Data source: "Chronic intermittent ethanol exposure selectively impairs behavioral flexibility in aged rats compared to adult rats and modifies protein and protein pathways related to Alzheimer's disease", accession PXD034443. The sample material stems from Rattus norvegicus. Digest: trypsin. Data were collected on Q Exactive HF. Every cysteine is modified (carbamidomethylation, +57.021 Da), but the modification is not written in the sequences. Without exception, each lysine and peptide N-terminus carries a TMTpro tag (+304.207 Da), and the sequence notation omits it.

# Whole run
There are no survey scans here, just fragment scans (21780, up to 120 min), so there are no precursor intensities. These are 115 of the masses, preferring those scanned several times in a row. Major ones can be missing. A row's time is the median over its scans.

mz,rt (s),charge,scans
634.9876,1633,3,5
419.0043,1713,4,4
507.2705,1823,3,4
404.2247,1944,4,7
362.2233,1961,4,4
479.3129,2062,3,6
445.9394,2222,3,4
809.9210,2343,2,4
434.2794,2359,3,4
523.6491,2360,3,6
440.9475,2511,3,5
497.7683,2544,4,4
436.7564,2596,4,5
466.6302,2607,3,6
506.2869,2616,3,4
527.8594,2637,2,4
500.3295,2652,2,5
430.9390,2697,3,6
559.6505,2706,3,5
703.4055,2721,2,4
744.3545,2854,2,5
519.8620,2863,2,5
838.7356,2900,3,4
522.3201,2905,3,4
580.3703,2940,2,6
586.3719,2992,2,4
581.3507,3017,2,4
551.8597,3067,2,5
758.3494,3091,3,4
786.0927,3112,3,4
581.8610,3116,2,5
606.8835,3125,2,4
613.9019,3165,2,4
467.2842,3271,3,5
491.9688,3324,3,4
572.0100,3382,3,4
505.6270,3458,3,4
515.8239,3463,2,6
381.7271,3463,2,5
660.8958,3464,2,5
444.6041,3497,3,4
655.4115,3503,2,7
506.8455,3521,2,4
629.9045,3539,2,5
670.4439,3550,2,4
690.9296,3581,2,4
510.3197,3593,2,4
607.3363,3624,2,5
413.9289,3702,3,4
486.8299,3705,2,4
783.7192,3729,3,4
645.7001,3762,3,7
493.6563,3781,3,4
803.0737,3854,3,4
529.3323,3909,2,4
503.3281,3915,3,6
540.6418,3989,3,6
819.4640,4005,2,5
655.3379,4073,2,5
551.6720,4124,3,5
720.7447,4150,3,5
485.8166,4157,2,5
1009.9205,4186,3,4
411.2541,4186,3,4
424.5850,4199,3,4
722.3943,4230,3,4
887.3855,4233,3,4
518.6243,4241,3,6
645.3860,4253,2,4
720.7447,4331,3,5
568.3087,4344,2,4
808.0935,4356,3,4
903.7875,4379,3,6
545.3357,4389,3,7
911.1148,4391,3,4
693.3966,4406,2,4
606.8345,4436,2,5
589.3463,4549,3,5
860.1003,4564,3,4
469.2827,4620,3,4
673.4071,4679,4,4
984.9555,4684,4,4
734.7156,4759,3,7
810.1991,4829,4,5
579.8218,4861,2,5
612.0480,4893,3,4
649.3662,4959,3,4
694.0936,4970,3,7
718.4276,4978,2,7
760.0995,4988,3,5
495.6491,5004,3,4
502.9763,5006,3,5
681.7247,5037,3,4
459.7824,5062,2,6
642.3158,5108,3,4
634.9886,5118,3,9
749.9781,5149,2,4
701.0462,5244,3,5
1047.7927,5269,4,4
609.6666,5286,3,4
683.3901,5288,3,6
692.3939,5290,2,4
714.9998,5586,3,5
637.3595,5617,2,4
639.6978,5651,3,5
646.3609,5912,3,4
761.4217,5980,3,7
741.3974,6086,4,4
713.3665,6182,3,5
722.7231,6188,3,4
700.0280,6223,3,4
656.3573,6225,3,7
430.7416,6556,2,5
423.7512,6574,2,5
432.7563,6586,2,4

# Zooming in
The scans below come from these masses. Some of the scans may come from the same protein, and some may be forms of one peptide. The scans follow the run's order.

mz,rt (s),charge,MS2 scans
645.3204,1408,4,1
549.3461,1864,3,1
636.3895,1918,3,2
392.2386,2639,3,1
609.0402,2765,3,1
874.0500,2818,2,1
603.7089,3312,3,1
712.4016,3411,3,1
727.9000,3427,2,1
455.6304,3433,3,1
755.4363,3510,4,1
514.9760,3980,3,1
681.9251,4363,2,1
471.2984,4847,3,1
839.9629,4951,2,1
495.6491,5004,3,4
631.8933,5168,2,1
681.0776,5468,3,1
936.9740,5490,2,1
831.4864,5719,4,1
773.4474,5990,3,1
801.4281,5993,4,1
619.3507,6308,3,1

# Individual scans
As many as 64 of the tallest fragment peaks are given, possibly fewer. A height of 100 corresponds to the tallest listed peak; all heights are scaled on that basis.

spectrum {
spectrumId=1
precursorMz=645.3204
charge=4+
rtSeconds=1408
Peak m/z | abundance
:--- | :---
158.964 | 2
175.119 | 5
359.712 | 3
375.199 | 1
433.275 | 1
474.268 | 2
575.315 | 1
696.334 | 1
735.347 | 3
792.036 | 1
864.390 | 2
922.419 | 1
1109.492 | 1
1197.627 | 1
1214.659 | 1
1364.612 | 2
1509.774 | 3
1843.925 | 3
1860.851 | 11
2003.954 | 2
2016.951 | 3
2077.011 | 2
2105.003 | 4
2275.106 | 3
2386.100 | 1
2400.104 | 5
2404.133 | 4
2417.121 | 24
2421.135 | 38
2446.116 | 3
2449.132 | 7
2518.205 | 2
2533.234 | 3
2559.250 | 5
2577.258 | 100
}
Peaks accounted for: y1 at 175.119, y3 at 375.199, y4 at 474.268, y5 at 575.315, y6 at 735.347, y7 at 864.390, y10 at 1109.492, y13 at 1364.612, y18 at 1860.851, y19 at 2016.951, b1 at 433.275, b3^2 at 359.712, b8 at 1214.659, b15 at 1843.925, b16 at 2003.954, b17 at 2105.003, b19 at 2275.106, b20 at 2404.133, y18-NH3^2 at 922.419, b8-NH3 at 1197.627, b12-NH3 at 1509.774, a17 at 2077.011
Candidate peptides:
1. QERPGGERPSAGTSECTVAER - 99%
Protein: Nesprin-2 (Syne2, A0A8I5ZNW6)

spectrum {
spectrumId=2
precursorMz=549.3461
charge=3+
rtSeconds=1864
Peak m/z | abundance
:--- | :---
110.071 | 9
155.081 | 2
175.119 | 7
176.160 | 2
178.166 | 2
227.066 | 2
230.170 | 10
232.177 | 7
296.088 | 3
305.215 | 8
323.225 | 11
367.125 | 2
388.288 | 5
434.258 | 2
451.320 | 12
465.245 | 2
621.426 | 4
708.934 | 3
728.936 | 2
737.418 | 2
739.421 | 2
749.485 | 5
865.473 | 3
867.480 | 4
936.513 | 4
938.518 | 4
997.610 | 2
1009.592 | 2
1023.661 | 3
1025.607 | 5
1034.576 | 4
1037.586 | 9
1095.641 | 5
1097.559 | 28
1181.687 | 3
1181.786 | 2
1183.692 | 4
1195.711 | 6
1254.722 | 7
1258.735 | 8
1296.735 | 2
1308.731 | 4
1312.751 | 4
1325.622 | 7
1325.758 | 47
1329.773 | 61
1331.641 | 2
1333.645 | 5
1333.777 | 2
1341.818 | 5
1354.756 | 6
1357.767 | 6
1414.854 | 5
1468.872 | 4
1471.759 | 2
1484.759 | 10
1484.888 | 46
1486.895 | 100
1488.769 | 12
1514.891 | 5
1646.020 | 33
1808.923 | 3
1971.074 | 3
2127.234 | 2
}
Peaks accounted for: y1 at 451.320, y3 at 621.426, y5 at 749.485, y6 at 1181.786, b1 at 465.245, b4 at 1025.607, b6 at 1195.711, a4 at 997.610, precursor at 1646.020, tag ion at 305.215
Candidate peptides:
1. CKGAAVK - 90%
Protein: Calcium/calmodulin-dependent protein kinase type II subunit beta (Camk2b, P08413) (or a close relative)

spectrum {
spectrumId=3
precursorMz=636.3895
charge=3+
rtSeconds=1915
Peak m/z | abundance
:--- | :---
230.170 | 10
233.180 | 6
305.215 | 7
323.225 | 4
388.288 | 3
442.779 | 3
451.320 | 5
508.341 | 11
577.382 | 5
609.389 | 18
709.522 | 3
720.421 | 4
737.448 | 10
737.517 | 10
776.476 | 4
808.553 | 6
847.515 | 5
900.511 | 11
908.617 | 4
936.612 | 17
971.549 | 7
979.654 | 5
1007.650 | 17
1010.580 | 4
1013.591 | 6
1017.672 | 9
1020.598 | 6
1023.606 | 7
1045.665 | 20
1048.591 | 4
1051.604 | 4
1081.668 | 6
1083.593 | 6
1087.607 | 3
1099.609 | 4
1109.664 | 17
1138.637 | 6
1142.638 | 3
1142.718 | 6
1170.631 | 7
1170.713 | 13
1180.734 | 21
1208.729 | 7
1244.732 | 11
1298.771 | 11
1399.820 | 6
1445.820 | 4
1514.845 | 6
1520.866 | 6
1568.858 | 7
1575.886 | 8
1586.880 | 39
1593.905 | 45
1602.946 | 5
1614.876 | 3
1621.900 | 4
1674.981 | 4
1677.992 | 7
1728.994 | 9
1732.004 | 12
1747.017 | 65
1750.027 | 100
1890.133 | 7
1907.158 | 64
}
Peaks accounted for: y1 at 451.320, y2 at 508.341, y3 at 609.389, y4 at 737.448, y5 at 900.511, y6 at 971.549, y7 at 1099.609, b1 at 737.517, b2 at 808.553, b3 at 936.612, b4 at 1007.650, b5 at 1170.713, b6 at 1298.771, b7 at 1399.820, y4-NH3 at 720.421, a1 at 709.522, a3 at 908.617, a4 at 979.654, a5 at 1142.718, precursor at 1907.158, tag ion at 305.215
Candidate peptides:
1. KAQAYQTGK - 99%
Protein: Endoplasmin (Hsp90b1, Q66HD0)

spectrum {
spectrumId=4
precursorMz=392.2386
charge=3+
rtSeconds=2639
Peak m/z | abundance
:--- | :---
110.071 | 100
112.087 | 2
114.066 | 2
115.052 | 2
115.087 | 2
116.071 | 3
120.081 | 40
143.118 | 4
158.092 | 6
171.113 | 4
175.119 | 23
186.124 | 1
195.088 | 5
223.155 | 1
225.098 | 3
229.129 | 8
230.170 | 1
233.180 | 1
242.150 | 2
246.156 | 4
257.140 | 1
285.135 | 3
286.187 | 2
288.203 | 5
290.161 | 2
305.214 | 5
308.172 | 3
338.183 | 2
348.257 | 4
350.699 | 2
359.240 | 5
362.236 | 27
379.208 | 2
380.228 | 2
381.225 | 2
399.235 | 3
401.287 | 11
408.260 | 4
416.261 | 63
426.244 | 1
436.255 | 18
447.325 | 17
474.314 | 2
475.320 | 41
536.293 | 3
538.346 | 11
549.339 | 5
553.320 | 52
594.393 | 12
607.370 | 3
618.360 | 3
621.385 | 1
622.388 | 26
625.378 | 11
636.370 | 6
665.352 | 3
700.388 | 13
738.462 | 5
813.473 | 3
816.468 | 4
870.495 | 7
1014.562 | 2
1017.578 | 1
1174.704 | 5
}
Peaks accounted for: y1 at 175.119, y2 at 246.156, y3 at 359.240, y4 at 416.261, y5 at 553.320, y6 at 700.388, y6^2 at 350.699, y7 at 813.473, b1 at 362.236, b2 at 475.320, b3 at 622.388, b4^2 at 380.228, b5 at 816.468, y1-NH3 at 158.092, y2-NH3 at 229.129, y4-NH3 at 399.235, y5-NH3 at 536.293, a2 at 447.325, a3 at 594.393, precursor at 1174.704, int. GL-CO at 143.118, int. GL at 171.113, int. HG at 195.088, int. GLA at 242.150, int. FH-CO at 257.140, int. FH at 285.135, int. HGL at 308.172, int. HGLA at 379.208, H immonium at 110.071, R-NH3 immonium at 112.087, F immonium at 120.081, tag ion at 305.214
Candidate peptides:
1. GLFHGLAR - 99%
Protein: Small ribosomal subunit protein uS5m (Mrps5, D3ZYT2)
Probable second peptide in the scan: MISHIIR, 3+, precursor 391.91. Ions: y2 at 288.203, y3 at 401.287, y4 at 538.346, b2 at 549.339, y5 at 625.378, b3 at 636.370, y6 at 738.462

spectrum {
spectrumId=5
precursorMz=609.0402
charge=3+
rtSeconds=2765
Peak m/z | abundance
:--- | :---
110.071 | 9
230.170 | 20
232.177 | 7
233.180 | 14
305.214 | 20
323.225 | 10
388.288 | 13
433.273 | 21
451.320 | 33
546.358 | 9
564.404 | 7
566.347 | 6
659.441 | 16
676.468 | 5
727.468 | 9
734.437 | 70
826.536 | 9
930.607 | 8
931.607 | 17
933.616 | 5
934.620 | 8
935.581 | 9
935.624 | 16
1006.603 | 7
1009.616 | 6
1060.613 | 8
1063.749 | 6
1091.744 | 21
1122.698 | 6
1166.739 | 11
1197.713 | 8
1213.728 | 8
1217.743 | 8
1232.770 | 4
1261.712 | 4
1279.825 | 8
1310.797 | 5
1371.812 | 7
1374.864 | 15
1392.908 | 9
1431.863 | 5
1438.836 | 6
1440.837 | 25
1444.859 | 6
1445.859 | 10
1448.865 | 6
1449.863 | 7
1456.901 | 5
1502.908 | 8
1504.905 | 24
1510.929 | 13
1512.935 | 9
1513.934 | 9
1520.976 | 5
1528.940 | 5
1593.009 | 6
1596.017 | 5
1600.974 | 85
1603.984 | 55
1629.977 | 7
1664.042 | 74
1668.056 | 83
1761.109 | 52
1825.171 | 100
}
Peaks accounted for: y1 at 451.320, y2 at 564.404, y3 at 727.468, y4 at 826.536, b5 at 1261.712, b3-CH4SO at 935.581, b5-CH4SO at 1197.713, b6-CH4SO at 1310.797, tag ion at 305.214
Candidate peptides:
1. M(ox)KDVYLK - 90%
Protein: Formin-binding protein 1 (Fnbp1, Q8R511)

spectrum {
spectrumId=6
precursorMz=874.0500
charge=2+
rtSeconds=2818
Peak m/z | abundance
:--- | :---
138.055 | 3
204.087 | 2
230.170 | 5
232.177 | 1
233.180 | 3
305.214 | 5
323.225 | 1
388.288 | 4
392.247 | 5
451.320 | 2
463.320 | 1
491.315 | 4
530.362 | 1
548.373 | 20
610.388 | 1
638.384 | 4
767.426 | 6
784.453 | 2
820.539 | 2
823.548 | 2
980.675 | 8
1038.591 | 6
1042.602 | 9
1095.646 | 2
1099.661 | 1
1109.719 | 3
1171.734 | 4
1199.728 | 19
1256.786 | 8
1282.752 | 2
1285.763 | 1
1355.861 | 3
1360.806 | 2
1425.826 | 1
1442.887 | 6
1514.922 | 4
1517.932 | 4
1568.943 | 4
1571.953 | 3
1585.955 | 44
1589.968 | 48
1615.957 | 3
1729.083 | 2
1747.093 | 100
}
Peaks accounted for: y1 at 451.320, y2 at 548.373, y3 at 980.675, y4 at 1109.719, y5 at 1256.786, y6 at 1355.861, b1 at 392.247, b2 at 491.315, b3 at 638.384, b4 at 767.426, b5 at 1199.728, y2-H2O at 530.362, a2 at 463.320, a3 at 610.388, a5 at 1171.734, precursor at 1747.093, tag ion at 305.214
Candidate peptides:
1. SVFEKPK - 99%
Protein: T-cell immunomodulatory protein (Itfg1, Q8R4E1)

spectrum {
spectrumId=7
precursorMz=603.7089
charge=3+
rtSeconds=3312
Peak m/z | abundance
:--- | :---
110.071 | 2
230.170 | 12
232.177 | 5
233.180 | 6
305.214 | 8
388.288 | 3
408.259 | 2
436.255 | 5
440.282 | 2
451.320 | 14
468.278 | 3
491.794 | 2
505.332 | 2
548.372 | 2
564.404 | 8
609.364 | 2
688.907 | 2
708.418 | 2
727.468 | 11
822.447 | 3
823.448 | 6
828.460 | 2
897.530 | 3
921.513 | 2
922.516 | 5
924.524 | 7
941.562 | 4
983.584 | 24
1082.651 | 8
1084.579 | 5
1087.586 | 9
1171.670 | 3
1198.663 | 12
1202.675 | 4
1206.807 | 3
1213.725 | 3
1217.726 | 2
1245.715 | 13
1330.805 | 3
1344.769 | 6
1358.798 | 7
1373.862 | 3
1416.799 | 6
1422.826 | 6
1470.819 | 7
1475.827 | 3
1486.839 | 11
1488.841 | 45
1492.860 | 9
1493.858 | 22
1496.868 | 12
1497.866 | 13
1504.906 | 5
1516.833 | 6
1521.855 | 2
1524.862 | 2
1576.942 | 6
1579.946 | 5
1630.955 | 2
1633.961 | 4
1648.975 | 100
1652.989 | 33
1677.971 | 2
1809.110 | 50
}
Relative to scan 5, the neutral mass is about 15.99 Da lighter. Recurring here: that scan's y1, y2 and y3. Moved by the same mass: that scan's b5 to 1245.715.
Peaks accounted for: y1 at 451.320, y2 at 564.404, y3 at 727.468, y5 at 941.562, y6 at 1373.862, b1 at 436.255, b3 at 983.584, b4 at 1082.651, b5 at 1245.715, b6 at 1358.798, a1 at 408.259, a5 at 1217.726, a6 at 1330.805, precursor at 1809.110, tag ion at 305.214
Candidate peptides:
1. MKDVYLK - 99%
Protein: Formin-binding protein 1 (Fnbp1, Q8R511)

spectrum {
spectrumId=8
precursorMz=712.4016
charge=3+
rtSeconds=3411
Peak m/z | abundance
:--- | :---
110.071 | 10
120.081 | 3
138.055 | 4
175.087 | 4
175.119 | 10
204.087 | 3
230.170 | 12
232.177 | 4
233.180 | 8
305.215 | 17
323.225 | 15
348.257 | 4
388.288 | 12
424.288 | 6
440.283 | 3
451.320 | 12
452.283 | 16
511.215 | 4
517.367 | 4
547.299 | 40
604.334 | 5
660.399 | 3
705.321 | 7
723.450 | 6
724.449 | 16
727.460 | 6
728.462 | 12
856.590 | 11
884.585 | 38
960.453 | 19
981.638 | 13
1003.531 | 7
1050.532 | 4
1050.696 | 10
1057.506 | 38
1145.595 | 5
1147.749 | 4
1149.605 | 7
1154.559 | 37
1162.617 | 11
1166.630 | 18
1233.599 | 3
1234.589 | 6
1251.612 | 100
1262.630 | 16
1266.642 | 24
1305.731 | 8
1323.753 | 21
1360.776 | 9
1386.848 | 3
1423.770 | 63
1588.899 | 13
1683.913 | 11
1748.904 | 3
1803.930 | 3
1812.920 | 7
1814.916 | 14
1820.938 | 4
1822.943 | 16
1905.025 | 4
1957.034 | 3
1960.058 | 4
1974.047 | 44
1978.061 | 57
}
Peaks accounted for: y1 at 175.119, y4 at 547.299, y8 at 960.453, y9 at 1057.506, y10 at 1154.559, y11 at 1251.612, y12 at 1683.913, b1 at 452.283, b2 at 884.585, b3 at 981.638, b7 at 1386.848, b9 at 1588.899, y11-H2O at 1233.599, y11-NH3 at 1234.589, a1 at 424.288, a2 at 856.590, int. PPNSD at 511.215, F immonium at 120.081, tag ion at 305.215
Candidate peptides:
1. FKPPPPNSDIGW(ox)R - 70%
Protein: Glutamate--cysteine ligase catalytic subunit (Gclc, P19468), if the peptide is right

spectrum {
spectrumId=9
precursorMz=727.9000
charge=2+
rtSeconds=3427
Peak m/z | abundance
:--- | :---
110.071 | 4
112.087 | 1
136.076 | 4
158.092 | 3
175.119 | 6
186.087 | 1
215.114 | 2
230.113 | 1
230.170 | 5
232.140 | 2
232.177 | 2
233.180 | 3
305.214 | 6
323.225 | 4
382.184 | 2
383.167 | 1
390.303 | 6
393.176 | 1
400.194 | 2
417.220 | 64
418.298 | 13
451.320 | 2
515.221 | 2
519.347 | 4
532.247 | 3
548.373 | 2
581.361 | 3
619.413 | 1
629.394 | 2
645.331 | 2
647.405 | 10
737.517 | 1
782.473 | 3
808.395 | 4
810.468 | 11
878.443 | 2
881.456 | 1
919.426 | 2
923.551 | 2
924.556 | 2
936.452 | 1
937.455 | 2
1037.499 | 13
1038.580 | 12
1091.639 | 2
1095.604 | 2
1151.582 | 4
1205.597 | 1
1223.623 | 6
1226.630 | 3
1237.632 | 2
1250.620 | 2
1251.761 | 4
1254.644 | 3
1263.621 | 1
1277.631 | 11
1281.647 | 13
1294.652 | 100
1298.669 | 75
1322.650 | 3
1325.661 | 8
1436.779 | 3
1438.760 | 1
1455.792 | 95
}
Peaks accounted for: y1 at 175.119, y2 at 232.140, y4 at 417.220, y5 at 532.247, y6 at 645.331, y7 at 808.395, y8 at 936.452, y9 at 1037.499, b1 at 418.298, b2 at 519.347, b3 at 647.405, b4 at 810.468, b5 at 923.551, b6 at 1038.580, b7 at 1095.604, y1-NH3 at 158.092, y2-NH3 at 215.114, y4-NH3 at 400.194, y5-NH3 at 515.221, y8-NH3 at 919.426, b3-H2O at 629.394, a1 at 390.303, a3 at 619.413, a4 at 782.473, int. TQY at 393.176, R-NH3 immonium at 112.087, Y immonium at 136.076, tag ion at 305.214
Candidate peptides:
1. LTQYIDGQGR - 99%
Protein: Calcium/calmodulin-dependent protein kinase type II subunit beta (Camk2b, P08413) (or a close relative)

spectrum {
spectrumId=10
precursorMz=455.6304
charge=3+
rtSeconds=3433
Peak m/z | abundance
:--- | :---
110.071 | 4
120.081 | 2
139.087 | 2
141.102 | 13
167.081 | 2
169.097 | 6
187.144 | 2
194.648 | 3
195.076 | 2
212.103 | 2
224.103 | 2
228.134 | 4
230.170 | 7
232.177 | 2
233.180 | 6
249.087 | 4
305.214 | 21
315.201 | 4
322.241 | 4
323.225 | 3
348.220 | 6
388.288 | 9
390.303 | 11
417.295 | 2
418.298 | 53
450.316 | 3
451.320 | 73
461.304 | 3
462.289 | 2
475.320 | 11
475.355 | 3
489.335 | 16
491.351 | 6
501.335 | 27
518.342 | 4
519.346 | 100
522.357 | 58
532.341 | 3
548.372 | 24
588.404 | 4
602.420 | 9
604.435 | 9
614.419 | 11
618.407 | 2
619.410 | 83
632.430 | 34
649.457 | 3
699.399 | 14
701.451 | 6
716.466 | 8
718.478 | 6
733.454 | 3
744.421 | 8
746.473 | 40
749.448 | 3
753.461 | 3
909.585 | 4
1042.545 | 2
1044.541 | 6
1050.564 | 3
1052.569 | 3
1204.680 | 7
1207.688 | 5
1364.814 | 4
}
Peaks accounted for: y1 at 451.320, y2 at 522.357, y3 at 619.410, y4 at 733.454, b1 at 418.298, b2 at 519.346, b3 at 632.430, b4 at 746.473, b2-H2O at 501.335, b3-H2O at 614.419, a1 at 390.303, a2 at 491.351, a3 at 604.435, a4 at 718.478, int. PA-CO at 141.102, int. PA at 169.097, int. NP at 212.103, int. IN at 228.134, tag ion at 305.214
Candidate peptides:
1. LTINPAK - 99%
Protein: Calcium/calmodulin-dependent protein kinase type II subunit beta (Camk2b, P08413) (or a close relative)

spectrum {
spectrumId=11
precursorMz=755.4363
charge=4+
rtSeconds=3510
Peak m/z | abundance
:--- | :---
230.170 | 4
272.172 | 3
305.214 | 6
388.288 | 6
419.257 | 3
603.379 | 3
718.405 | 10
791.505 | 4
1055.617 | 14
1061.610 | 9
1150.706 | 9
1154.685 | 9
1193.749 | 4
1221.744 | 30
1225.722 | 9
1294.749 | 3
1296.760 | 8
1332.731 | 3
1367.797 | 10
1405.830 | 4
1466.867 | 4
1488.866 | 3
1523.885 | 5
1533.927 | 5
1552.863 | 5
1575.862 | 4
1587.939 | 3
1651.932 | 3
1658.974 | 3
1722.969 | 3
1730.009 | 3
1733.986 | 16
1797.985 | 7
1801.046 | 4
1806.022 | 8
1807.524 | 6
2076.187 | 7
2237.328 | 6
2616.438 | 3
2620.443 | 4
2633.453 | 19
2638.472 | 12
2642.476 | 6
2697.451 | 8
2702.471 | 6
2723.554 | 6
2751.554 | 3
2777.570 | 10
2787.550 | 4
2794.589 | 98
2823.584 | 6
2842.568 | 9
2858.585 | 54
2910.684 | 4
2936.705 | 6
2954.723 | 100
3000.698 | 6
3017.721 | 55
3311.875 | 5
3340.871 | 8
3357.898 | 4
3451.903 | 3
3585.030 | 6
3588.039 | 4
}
Peaks accounted for: y2 at 272.172, y4 at 791.505, y6 at 1055.617, y7 at 1154.685, y8 at 1225.722, y9 at 1296.760, y10 at 1367.797, y11 at 1466.867, y14 at 1797.985, b1 at 419.257, b3 at 603.379, b4 at 718.405, b5 at 1150.706, b6 at 1221.744, b8 at 1405.830, b9 at 1552.863, b10 at 1651.932, b11 at 1722.969, y14-CH4SO at 1733.986, y16-CH4SO at 2237.328, b9-CH4SO at 1488.866, b10-CH4SO at 1587.939, b11-CH4SO at 1658.974, b12-CH4SO at 1730.009, b13-CH4SO at 1801.046, a6 at 1193.749, tag ion at 305.214
Candidate peptides:
1. NLADKAPSM(ox)VAAAVTYSKPR - 99%
Protein: ATP synthase F(0) complex subunit g, mitochondrial (Atp5mg, Q6PDU7)

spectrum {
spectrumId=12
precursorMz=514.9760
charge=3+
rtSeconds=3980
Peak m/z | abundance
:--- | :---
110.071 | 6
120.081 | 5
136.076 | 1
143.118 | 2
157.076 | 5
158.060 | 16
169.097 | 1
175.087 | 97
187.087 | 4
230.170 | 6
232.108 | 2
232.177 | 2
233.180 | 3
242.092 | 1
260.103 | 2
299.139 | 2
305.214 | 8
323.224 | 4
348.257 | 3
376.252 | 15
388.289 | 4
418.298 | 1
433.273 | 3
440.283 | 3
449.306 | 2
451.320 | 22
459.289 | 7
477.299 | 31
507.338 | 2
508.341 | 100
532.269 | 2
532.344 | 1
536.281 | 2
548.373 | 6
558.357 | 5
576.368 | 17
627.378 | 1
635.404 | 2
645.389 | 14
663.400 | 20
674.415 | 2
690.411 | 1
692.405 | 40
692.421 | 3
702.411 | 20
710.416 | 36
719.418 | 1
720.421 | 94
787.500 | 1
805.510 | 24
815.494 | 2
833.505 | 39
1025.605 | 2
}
Peaks accounted for: y1 at 451.320, y2 at 508.341, y3 at 710.416, b1 at 376.252, b2 at 477.299, b3 at 576.368, b4 at 663.400, b5 at 720.421, b6 at 833.505, y3-H2O at 692.405, b2-H2O at 459.289, b3-H2O at 558.357, b4-H2O at 645.389, b5-H2O at 702.411, b6-H2O at 815.494, a1 at 348.257, a2 at 449.306, a3 at 548.373, a4 at 635.404, a6 at 805.510, int. W(ox)G-CO at 232.108, int. W(ox)G at 260.103, tag ion at 305.214
Candidate peptides:
1. ATVSGLW(ox)GK - 90%
Protein: Hemoglobin subunit beta-2 (P11517) (or a close relative)

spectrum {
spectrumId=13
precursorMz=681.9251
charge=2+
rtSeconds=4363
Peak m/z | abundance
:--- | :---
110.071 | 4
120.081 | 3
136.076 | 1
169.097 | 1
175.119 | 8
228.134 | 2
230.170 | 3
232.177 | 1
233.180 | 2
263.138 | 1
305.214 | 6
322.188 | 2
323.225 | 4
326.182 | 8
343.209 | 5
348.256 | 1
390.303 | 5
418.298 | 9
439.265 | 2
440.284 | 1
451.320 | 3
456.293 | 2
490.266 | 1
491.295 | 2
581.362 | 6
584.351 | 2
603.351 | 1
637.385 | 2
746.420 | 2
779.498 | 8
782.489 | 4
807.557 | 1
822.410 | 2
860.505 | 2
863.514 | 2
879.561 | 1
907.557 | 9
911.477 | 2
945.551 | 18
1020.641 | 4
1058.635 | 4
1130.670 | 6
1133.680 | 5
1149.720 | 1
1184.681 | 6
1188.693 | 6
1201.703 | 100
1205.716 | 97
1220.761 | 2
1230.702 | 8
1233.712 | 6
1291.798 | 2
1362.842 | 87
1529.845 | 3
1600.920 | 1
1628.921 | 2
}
Peaks accounted for: y1 at 175.119, y3 at 343.209, y4 at 456.293, y5 at 584.351, y7 at 782.489, y8 at 945.551, b1 at 418.298, b2 at 581.362, b4 at 779.498, b5 at 907.557, b6 at 1020.641, y3-NH3 at 326.182, y4-NH3 at 439.265, a1 at 390.303, a5 at 879.561, precursor at 1362.842, Y immonium at 136.076, tag ion at 305.214
Candidate peptides:
1. IYVVQLPAR - 99%
Protein: Neural cell adhesion molecule L1 (L1cam, Q05695)

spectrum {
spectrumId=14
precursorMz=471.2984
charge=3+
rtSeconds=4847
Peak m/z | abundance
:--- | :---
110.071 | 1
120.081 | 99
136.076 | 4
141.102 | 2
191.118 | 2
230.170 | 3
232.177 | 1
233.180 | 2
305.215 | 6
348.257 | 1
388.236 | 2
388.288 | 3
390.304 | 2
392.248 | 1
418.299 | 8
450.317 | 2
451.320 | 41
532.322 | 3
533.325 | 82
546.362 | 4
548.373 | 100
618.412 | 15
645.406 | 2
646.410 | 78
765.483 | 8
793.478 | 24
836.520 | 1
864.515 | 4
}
Peaks accounted for: y1 at 451.320, y2 at 548.373, b1 at 418.299, b2 at 533.325, b3 at 646.410, b4 at 793.478, b5 at 864.515, a1 at 390.304, a3 at 618.412, a4 at 765.483, a5 at 836.520, F immonium at 120.081, tag ion at 305.215
Candidate peptides:
1. LDIFAPK - 99%
Protein: Slc35e3 protein (Slc35e3, B2GUZ8)

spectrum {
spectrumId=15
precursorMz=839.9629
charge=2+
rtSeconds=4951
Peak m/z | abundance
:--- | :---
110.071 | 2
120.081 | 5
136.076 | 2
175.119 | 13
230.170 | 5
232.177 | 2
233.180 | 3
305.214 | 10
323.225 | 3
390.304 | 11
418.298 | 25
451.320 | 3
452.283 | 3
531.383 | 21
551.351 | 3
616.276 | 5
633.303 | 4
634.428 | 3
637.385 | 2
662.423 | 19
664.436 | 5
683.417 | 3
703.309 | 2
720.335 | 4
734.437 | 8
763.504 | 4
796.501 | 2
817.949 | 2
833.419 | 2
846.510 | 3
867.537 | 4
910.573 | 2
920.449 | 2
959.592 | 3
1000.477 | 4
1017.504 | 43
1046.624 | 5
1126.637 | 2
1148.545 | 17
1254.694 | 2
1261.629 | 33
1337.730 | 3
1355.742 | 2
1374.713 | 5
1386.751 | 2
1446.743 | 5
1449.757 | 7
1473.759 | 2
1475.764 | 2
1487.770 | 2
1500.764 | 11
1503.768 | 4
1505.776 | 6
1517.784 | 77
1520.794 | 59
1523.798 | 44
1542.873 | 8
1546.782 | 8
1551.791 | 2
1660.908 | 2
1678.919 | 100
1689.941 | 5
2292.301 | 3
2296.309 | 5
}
Peaks accounted for: y1 at 175.119, y5 at 633.303, y6 at 720.335, y7 at 833.419, y8 at 920.449, y9 at 1017.504, y10 at 1148.545, y11 at 1261.629, b1 at 418.298, b2 at 531.383, b3 at 662.423, b5 at 846.510, b6 at 959.592, b7 at 1046.624, y5-NH3 at 616.276, y6-NH3 at 703.309, y9-NH3 at 1000.477, a1 at 390.304, a3 at 634.428, precursor at 1678.919, tag ion at 305.214
Candidate peptides:
1. ILMPSLSPTMER - 99%
Protein: Dihydrolipoamide acetyltransferase component of pyruvate dehydrogenase complex (Pdhx, A0ABK0LDD1)

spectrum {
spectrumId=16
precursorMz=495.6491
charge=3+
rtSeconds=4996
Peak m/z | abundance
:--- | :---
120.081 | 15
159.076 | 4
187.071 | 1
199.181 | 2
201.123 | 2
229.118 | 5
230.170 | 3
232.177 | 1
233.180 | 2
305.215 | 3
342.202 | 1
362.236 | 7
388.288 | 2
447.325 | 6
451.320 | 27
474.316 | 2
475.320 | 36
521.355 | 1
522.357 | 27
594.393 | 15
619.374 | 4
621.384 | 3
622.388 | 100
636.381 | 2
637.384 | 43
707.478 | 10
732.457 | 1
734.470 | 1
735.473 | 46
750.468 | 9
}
Peaks accounted for: y1 at 451.320, y2 at 522.357, y3 at 637.384, y4 at 750.468, b1 at 362.236, b2 at 475.320, b3 at 622.388, b4 at 735.473, y3-H2O at 619.374, y4-H2O at 732.457, a2 at 447.325, a3 at 594.393, a4 at 707.478, int. DA-CO at 159.076, int. DA at 187.071, int. ID-CO at 201.123, int. ID at 229.118, int. IID at 342.202, F immonium at 120.081, tag ion at 305.215
Candidate peptides:
1. GLFIIDAK - 99%
Protein: Peroxiredoxin-2 (rCG_51106, A6IY45)

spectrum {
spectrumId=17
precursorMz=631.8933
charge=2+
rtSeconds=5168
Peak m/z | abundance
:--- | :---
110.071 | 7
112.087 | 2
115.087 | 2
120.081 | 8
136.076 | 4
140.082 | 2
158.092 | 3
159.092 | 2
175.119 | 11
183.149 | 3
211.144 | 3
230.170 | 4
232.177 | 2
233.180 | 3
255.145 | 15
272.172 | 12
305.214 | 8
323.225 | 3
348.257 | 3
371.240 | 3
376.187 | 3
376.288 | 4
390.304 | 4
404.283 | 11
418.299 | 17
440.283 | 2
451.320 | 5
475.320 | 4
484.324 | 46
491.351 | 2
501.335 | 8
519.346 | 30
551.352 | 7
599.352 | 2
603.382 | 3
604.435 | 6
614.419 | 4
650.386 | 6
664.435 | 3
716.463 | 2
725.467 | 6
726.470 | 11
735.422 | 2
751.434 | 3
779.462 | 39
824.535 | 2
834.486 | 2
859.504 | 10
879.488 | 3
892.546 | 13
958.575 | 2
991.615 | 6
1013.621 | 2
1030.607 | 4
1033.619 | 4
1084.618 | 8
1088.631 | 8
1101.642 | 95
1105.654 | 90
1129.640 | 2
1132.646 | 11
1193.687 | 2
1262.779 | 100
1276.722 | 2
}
Peaks accounted for: y1 at 175.119, y2 at 272.172, y3 at 371.240, y4 at 484.324, y5 at 599.352, y7 at 859.504, b1 at 404.283, b2 at 551.352, b3 at 664.435, b4 at 779.462, b5 at 892.546, b6 at 991.615, y1-NH3 at 158.092, y2-NH3 at 255.145, a1 at 376.288, precursor at 1262.779, int. FLD at 376.187, R-NH3 immonium at 112.087, F immonium at 120.081, tag ion at 305.214
Candidate peptides:
1. VFLDIVPR - 99%
Protein: Neuronal acetylcholine receptor subunit alpha-4 (Chrna4, P09483)

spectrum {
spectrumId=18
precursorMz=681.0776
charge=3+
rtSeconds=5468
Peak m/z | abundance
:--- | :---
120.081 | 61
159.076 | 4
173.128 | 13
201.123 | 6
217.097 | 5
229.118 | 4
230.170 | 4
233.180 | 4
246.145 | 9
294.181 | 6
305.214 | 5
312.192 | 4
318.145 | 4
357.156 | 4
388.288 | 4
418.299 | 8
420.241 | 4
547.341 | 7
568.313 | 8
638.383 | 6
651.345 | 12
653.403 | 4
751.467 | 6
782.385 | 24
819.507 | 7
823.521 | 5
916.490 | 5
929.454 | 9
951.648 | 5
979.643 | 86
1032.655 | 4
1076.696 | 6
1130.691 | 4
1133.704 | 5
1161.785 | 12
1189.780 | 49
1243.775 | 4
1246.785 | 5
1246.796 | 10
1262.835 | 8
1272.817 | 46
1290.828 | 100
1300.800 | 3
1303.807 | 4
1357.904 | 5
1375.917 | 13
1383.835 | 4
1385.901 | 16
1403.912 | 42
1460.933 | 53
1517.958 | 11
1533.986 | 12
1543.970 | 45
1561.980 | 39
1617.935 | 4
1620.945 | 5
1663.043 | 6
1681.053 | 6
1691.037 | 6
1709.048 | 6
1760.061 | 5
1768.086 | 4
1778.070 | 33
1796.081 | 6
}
Peaks accounted for: y2 at 246.145, b1 at 418.299, b2 at 547.341, b3 at 979.643, b4 at 1076.696, b5 at 1189.780, b6 at 1290.828, b7 at 1403.912, b8 at 1460.933, b9 at 1561.980, b10 at 1709.048, b11 at 1796.081, y2-NH3 at 229.118, b6-H2O at 1272.817, b7-H2O at 1385.901, b9-H2O at 1543.970, b10-H2O at 1691.037, b11-H2O at 1778.070, a3 at 951.648, a5 at 1161.785, a6 at 1262.835, a7 at 1375.917, a9 at 1533.986, a10 at 1681.053, a11 at 1768.086, int. GT at 159.076, int. SL-CO at 173.128, int. SL at 201.123, int. PLT-H2O at 294.181, int. PLT at 312.192, F immonium at 120.081, tag ion at 305.214
Candidate peptides:
1. LEKPLTIGTFSLN - 99%
Protein: Copine-5 (Cpne5, A0A8I6A0U5)

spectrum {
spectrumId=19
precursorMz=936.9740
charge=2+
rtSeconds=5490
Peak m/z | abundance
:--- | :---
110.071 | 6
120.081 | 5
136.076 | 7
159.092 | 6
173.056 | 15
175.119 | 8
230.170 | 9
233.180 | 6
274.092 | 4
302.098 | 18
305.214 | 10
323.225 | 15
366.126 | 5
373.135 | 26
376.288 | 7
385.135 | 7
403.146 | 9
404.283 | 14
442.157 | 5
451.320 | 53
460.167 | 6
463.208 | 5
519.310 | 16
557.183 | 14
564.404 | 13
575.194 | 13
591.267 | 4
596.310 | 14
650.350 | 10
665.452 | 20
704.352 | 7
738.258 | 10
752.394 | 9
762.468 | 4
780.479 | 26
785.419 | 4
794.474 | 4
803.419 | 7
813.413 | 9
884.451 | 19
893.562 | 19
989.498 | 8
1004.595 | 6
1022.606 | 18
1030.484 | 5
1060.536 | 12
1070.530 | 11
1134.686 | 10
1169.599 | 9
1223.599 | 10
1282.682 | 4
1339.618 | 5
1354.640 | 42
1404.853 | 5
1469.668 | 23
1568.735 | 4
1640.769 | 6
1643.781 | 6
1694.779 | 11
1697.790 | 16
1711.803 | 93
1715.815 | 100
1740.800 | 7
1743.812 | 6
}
Peaks accounted for: y1 at 175.119, y4 at 463.208, y5 at 591.267, y6 at 704.352, y7 at 803.419, y8 at 989.498, y9 at 1060.536, y10 at 1223.599, y11 at 1354.640, y12 at 1469.668, b1 at 404.283, b2 at 519.310, b3 at 650.350, b4 at 813.413, b5 at 884.451, b6 at 1070.530, b7 at 1169.599, b8 at 1282.682, a1 at 376.288, a4 at 785.419, Y immonium at 136.076, W immonium at 159.092, tag ion at 305.214
Candidate peptides:
1. VDMYAWVLQAGCR - 99%
Protein: Phosphoinositide phospholipase C (Plch2, A0A8I6GLE1)

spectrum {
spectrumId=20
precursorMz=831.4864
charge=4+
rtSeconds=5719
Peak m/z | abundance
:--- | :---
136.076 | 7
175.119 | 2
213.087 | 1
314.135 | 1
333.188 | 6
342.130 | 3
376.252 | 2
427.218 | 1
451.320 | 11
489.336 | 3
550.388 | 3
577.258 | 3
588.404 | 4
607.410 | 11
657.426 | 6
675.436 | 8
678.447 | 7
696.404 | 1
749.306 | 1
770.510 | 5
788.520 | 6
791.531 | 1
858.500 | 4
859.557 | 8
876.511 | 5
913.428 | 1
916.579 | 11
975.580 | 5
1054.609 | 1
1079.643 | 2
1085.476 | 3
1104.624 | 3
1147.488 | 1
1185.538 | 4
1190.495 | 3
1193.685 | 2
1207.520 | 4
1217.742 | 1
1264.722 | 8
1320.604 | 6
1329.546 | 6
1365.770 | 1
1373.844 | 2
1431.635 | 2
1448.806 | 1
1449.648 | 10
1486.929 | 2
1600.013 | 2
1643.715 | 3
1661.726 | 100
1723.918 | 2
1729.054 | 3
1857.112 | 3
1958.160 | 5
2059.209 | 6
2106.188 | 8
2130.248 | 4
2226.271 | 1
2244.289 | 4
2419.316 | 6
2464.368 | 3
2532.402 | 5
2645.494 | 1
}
Peaks accounted for: y1 at 451.320, y2 at 550.388, y3 at 607.410, y4 at 678.447, y5 at 791.531, y9 at 1217.742, y10 at 1373.844, y11 at 1486.929, y12 at 1600.013, y13 at 1729.054, y14 at 1857.112, y15 at 1958.160, y16 at 2059.209, y17 at 2130.248, y18 at 2244.289, y20 at 2464.368, b1 at 376.252, b2 at 489.336, b3 at 588.404, b4 at 675.436, b5 at 788.520, b6 at 859.557, b7 at 916.579, b8 at 1079.643, b9 at 1193.685, b10 at 1264.722, b11 at 1365.770, b14 at 1723.918, b17 at 2106.188, b20 at 2419.316, b21 at 2532.402, b22 at 2645.494, y18-H2O at 2226.271, b4-H2O at 657.426, b5-H2O at 770.510, b12-H2O at 1448.806, int. PSE at 314.135, int. PSEL at 427.218, Y immonium at 136.076
Candidate peptides:
1. AIVSLAGYNATTQEILRPSELLAGVK - 99%
Protein: NCK associated protein 1 like (Nckap1l, A0ABK0L3V1)

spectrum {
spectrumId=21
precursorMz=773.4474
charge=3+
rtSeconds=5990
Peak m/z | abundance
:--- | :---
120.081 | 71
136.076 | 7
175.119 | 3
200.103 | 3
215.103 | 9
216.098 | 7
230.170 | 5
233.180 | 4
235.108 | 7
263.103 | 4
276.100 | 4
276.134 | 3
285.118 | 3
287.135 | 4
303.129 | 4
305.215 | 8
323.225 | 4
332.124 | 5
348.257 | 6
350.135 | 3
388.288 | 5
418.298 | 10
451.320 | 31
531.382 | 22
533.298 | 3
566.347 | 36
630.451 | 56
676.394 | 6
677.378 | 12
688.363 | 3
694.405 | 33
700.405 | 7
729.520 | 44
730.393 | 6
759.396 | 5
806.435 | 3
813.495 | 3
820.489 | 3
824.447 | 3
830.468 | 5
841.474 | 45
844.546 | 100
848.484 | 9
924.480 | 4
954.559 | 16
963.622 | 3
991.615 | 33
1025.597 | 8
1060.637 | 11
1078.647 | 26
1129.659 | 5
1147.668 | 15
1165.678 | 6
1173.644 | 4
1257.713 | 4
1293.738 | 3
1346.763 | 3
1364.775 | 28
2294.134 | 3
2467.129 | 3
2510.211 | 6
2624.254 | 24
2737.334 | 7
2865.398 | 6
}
Peaks accounted for: y1 at 451.320, y2 at 566.347, y3 at 694.405, y4 at 841.474, y5 at 954.559, y6 at 1025.597, b1 at 418.298, b2 at 531.382, b3 at 630.451, b4 at 729.520, b5 at 844.546, b6 at 991.615, b7 at 1078.647, b8 at 1165.678, b9 at 1293.738, b10 at 1364.775, y3-H2O at 676.394, y3-NH3 at 677.378, y4-NH3 at 824.447, b7-H2O at 1060.637, b8-H2O at 1147.668, b10-H2O at 1346.763, a6 at 963.622, int. QA at 200.103, int. VD at 215.103, int. SQ at 216.098, int. FS at 235.108, int. DF at 263.103, int. FQ at 276.134, int. SSQ-H2O at 285.118, int. SQA at 287.135, int. SSQ at 303.129, int. DFS-H2O at 332.124, int. DFS at 350.135, F immonium at 120.081, tag ion at 305.215
Candidate peptides:
1. LLVVDFSSQALFQDK - 99%
Protein: Adhesion G-protein coupled receptor G1 (Adgrg1, Q8K3V3)

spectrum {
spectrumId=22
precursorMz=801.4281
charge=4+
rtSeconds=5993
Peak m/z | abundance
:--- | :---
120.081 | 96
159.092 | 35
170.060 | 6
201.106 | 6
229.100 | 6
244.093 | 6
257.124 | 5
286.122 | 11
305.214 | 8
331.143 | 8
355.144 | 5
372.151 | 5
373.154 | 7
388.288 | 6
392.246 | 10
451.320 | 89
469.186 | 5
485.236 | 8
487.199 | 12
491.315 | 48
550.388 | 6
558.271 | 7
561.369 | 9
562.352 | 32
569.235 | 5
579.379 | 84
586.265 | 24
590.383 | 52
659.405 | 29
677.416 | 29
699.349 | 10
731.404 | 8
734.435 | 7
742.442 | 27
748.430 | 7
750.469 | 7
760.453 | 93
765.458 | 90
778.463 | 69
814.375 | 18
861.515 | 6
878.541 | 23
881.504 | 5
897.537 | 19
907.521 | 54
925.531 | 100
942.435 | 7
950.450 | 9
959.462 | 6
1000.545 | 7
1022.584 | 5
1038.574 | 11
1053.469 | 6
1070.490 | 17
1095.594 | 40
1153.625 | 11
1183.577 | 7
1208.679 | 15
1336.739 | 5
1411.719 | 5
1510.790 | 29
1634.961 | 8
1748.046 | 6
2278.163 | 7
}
Peaks accounted for: y1 at 451.320, y2 at 579.379, y3 at 765.458, y4 at 878.541, y5 at 1038.574, y6 at 1095.594, y7 at 1208.679, y8 at 1336.739, y17 at 2278.163, b1 at 392.246, b2 at 491.315, b3 at 590.383, b4 at 677.416, b5 at 778.463, b6 at 925.531, b7 at 1022.584, b8 at 1153.625, b11 at 1411.719, b12 at 1510.790, y2-H2O at 561.369, y2-NH3 at 562.352, y3-NH3 at 748.430, y4-NH3 at 861.515, b4-H2O at 659.405, b5-H2O at 760.453, b6-H2O at 907.521, a5 at 750.469, a6 at 897.537, int. PM-CO at 201.106, int. PM at 229.100, int. DQ at 244.093, int. QQ at 257.124, int. PMG at 286.122, int. LGC at 331.143, int. DQQ at 372.151, int. PMGS at 373.154, int. LDQQ at 485.236, int. PMGSN at 487.199, int. PMGSNV at 586.265, F immonium at 120.081, W immonium at 159.092, tag ion at 305.214
Candidate peptides:
1. SVVSTFPMGSNVLDQQLGCLWQK - 99%
Protein: WD repeat-containing protein 1 (Wdr1, Q5RKI0)

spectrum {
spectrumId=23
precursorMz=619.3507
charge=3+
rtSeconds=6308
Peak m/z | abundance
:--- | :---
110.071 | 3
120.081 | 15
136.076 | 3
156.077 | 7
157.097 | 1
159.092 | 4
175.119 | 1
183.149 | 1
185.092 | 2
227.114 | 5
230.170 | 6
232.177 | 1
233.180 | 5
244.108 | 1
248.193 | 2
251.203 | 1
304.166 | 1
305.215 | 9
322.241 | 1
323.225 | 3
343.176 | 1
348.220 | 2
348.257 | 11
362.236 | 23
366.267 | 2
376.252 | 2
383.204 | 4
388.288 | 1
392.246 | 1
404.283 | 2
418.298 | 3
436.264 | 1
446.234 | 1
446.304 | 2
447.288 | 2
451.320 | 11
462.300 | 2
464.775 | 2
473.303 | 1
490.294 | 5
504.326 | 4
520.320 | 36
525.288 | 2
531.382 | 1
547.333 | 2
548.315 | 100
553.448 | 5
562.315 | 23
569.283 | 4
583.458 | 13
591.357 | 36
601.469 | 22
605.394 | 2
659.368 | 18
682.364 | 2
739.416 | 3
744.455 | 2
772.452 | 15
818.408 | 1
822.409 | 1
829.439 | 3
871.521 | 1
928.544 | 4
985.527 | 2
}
Peaks accounted for: y1 at 156.077, y2 at 227.114, y4 at 383.204, y5 at 569.283, y6 at 682.364, y7 at 829.439, y9 at 985.527, b1 at 376.252, b2 at 447.288, b3 at 562.315, b4 at 659.368, b5 at 772.452, b6 at 871.521, b7 at 928.544, a1 at 348.257, a5 at 744.455, int. GVF at 304.166, int. WGV at 343.176, H immonium at 110.071, F immonium at 120.081, W immonium at 159.092, tag ion at 305.215
Candidate peptides:
1. AADPLVGVFLWGVAH - 99%
Protein: Phosphatidylinositol 5-phosphate 4-kinase type-2 gamma (Pip4k2c, O88370)

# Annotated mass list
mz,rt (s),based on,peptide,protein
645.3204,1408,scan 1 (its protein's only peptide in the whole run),QERPGGERPSAGTSECTVAER,Syne2 (rests on one peptide)
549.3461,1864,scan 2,CKGAAVK,Camk2b (or a close relative)
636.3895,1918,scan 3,KAQAYQTGK,Hsp90b1
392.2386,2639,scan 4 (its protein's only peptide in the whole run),GLFHGLAR,Mrps5 (rests on one peptide)
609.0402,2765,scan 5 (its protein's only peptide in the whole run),M(ox)KDVYLK,Fnbp1 (rests on one peptide)
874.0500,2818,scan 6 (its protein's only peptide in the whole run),SVFEKPK,Itfg1 (rests on one peptide)
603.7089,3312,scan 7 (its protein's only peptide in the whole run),MKDVYLK,Fnbp1 (rests on one peptide)
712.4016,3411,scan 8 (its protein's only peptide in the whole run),FKPPPPNSDIGW(ox)R (uncertain),"Gclc, if the peptide is right (rests on one peptide)"
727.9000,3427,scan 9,LTQYIDGQGR,Camk2b (or a close relative)
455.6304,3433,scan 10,LTINPAK,Camk2b (or a close relative)
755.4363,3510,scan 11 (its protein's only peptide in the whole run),NLADKAPSM(ox)VAAAVTYSKPR,Atp5mg (rests on one peptide)
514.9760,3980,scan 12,ATVSGLW(ox)GK,Hemoglobin subunit beta-2 (P11517) (or a close relative)
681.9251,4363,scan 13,IYVVQLPAR,L1cam
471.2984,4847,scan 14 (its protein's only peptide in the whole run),LDIFAPK,Slc35e3 (rests on one peptide)
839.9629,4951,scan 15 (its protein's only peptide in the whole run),ILMPSLSPTMER,Pdhx (rests on one peptide)
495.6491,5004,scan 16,GLFIIDAK,Peroxiredoxin-2 (A6IY45)
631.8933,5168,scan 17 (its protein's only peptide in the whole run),VFLDIVPR,Chrna4 (rests on one peptide)
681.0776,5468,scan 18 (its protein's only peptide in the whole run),LEKPLTIGTFSLN,Cpne5 (rests on one peptide)
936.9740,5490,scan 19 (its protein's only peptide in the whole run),VDMYAWVLQAGCR,Plch2 (rests on one peptide)
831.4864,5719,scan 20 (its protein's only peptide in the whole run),AIVSLAGYNATTQEILRPSELLAGVK,Nckap1l (rests on one peptide)
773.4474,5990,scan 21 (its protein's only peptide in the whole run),LLVVDFSSQALFQDK,Adgrg1 (rests on one peptide)
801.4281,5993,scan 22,SVVSTFPMGSNVLDQQLGCLWQK,Wdr1
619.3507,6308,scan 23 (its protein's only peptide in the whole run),AADPLVGVFLWGVAH,Pip4k2c (rests on one peptide)

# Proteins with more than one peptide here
- Scans 2, 9 and 10: 3 peptides of Calcium/calmodulin-dependent protein kinase type II subunit beta (Camk2b, P08413). These scans cover residues 148-154, 253-259 and 498-507 of its 542 residues. Each could also come from a close relative.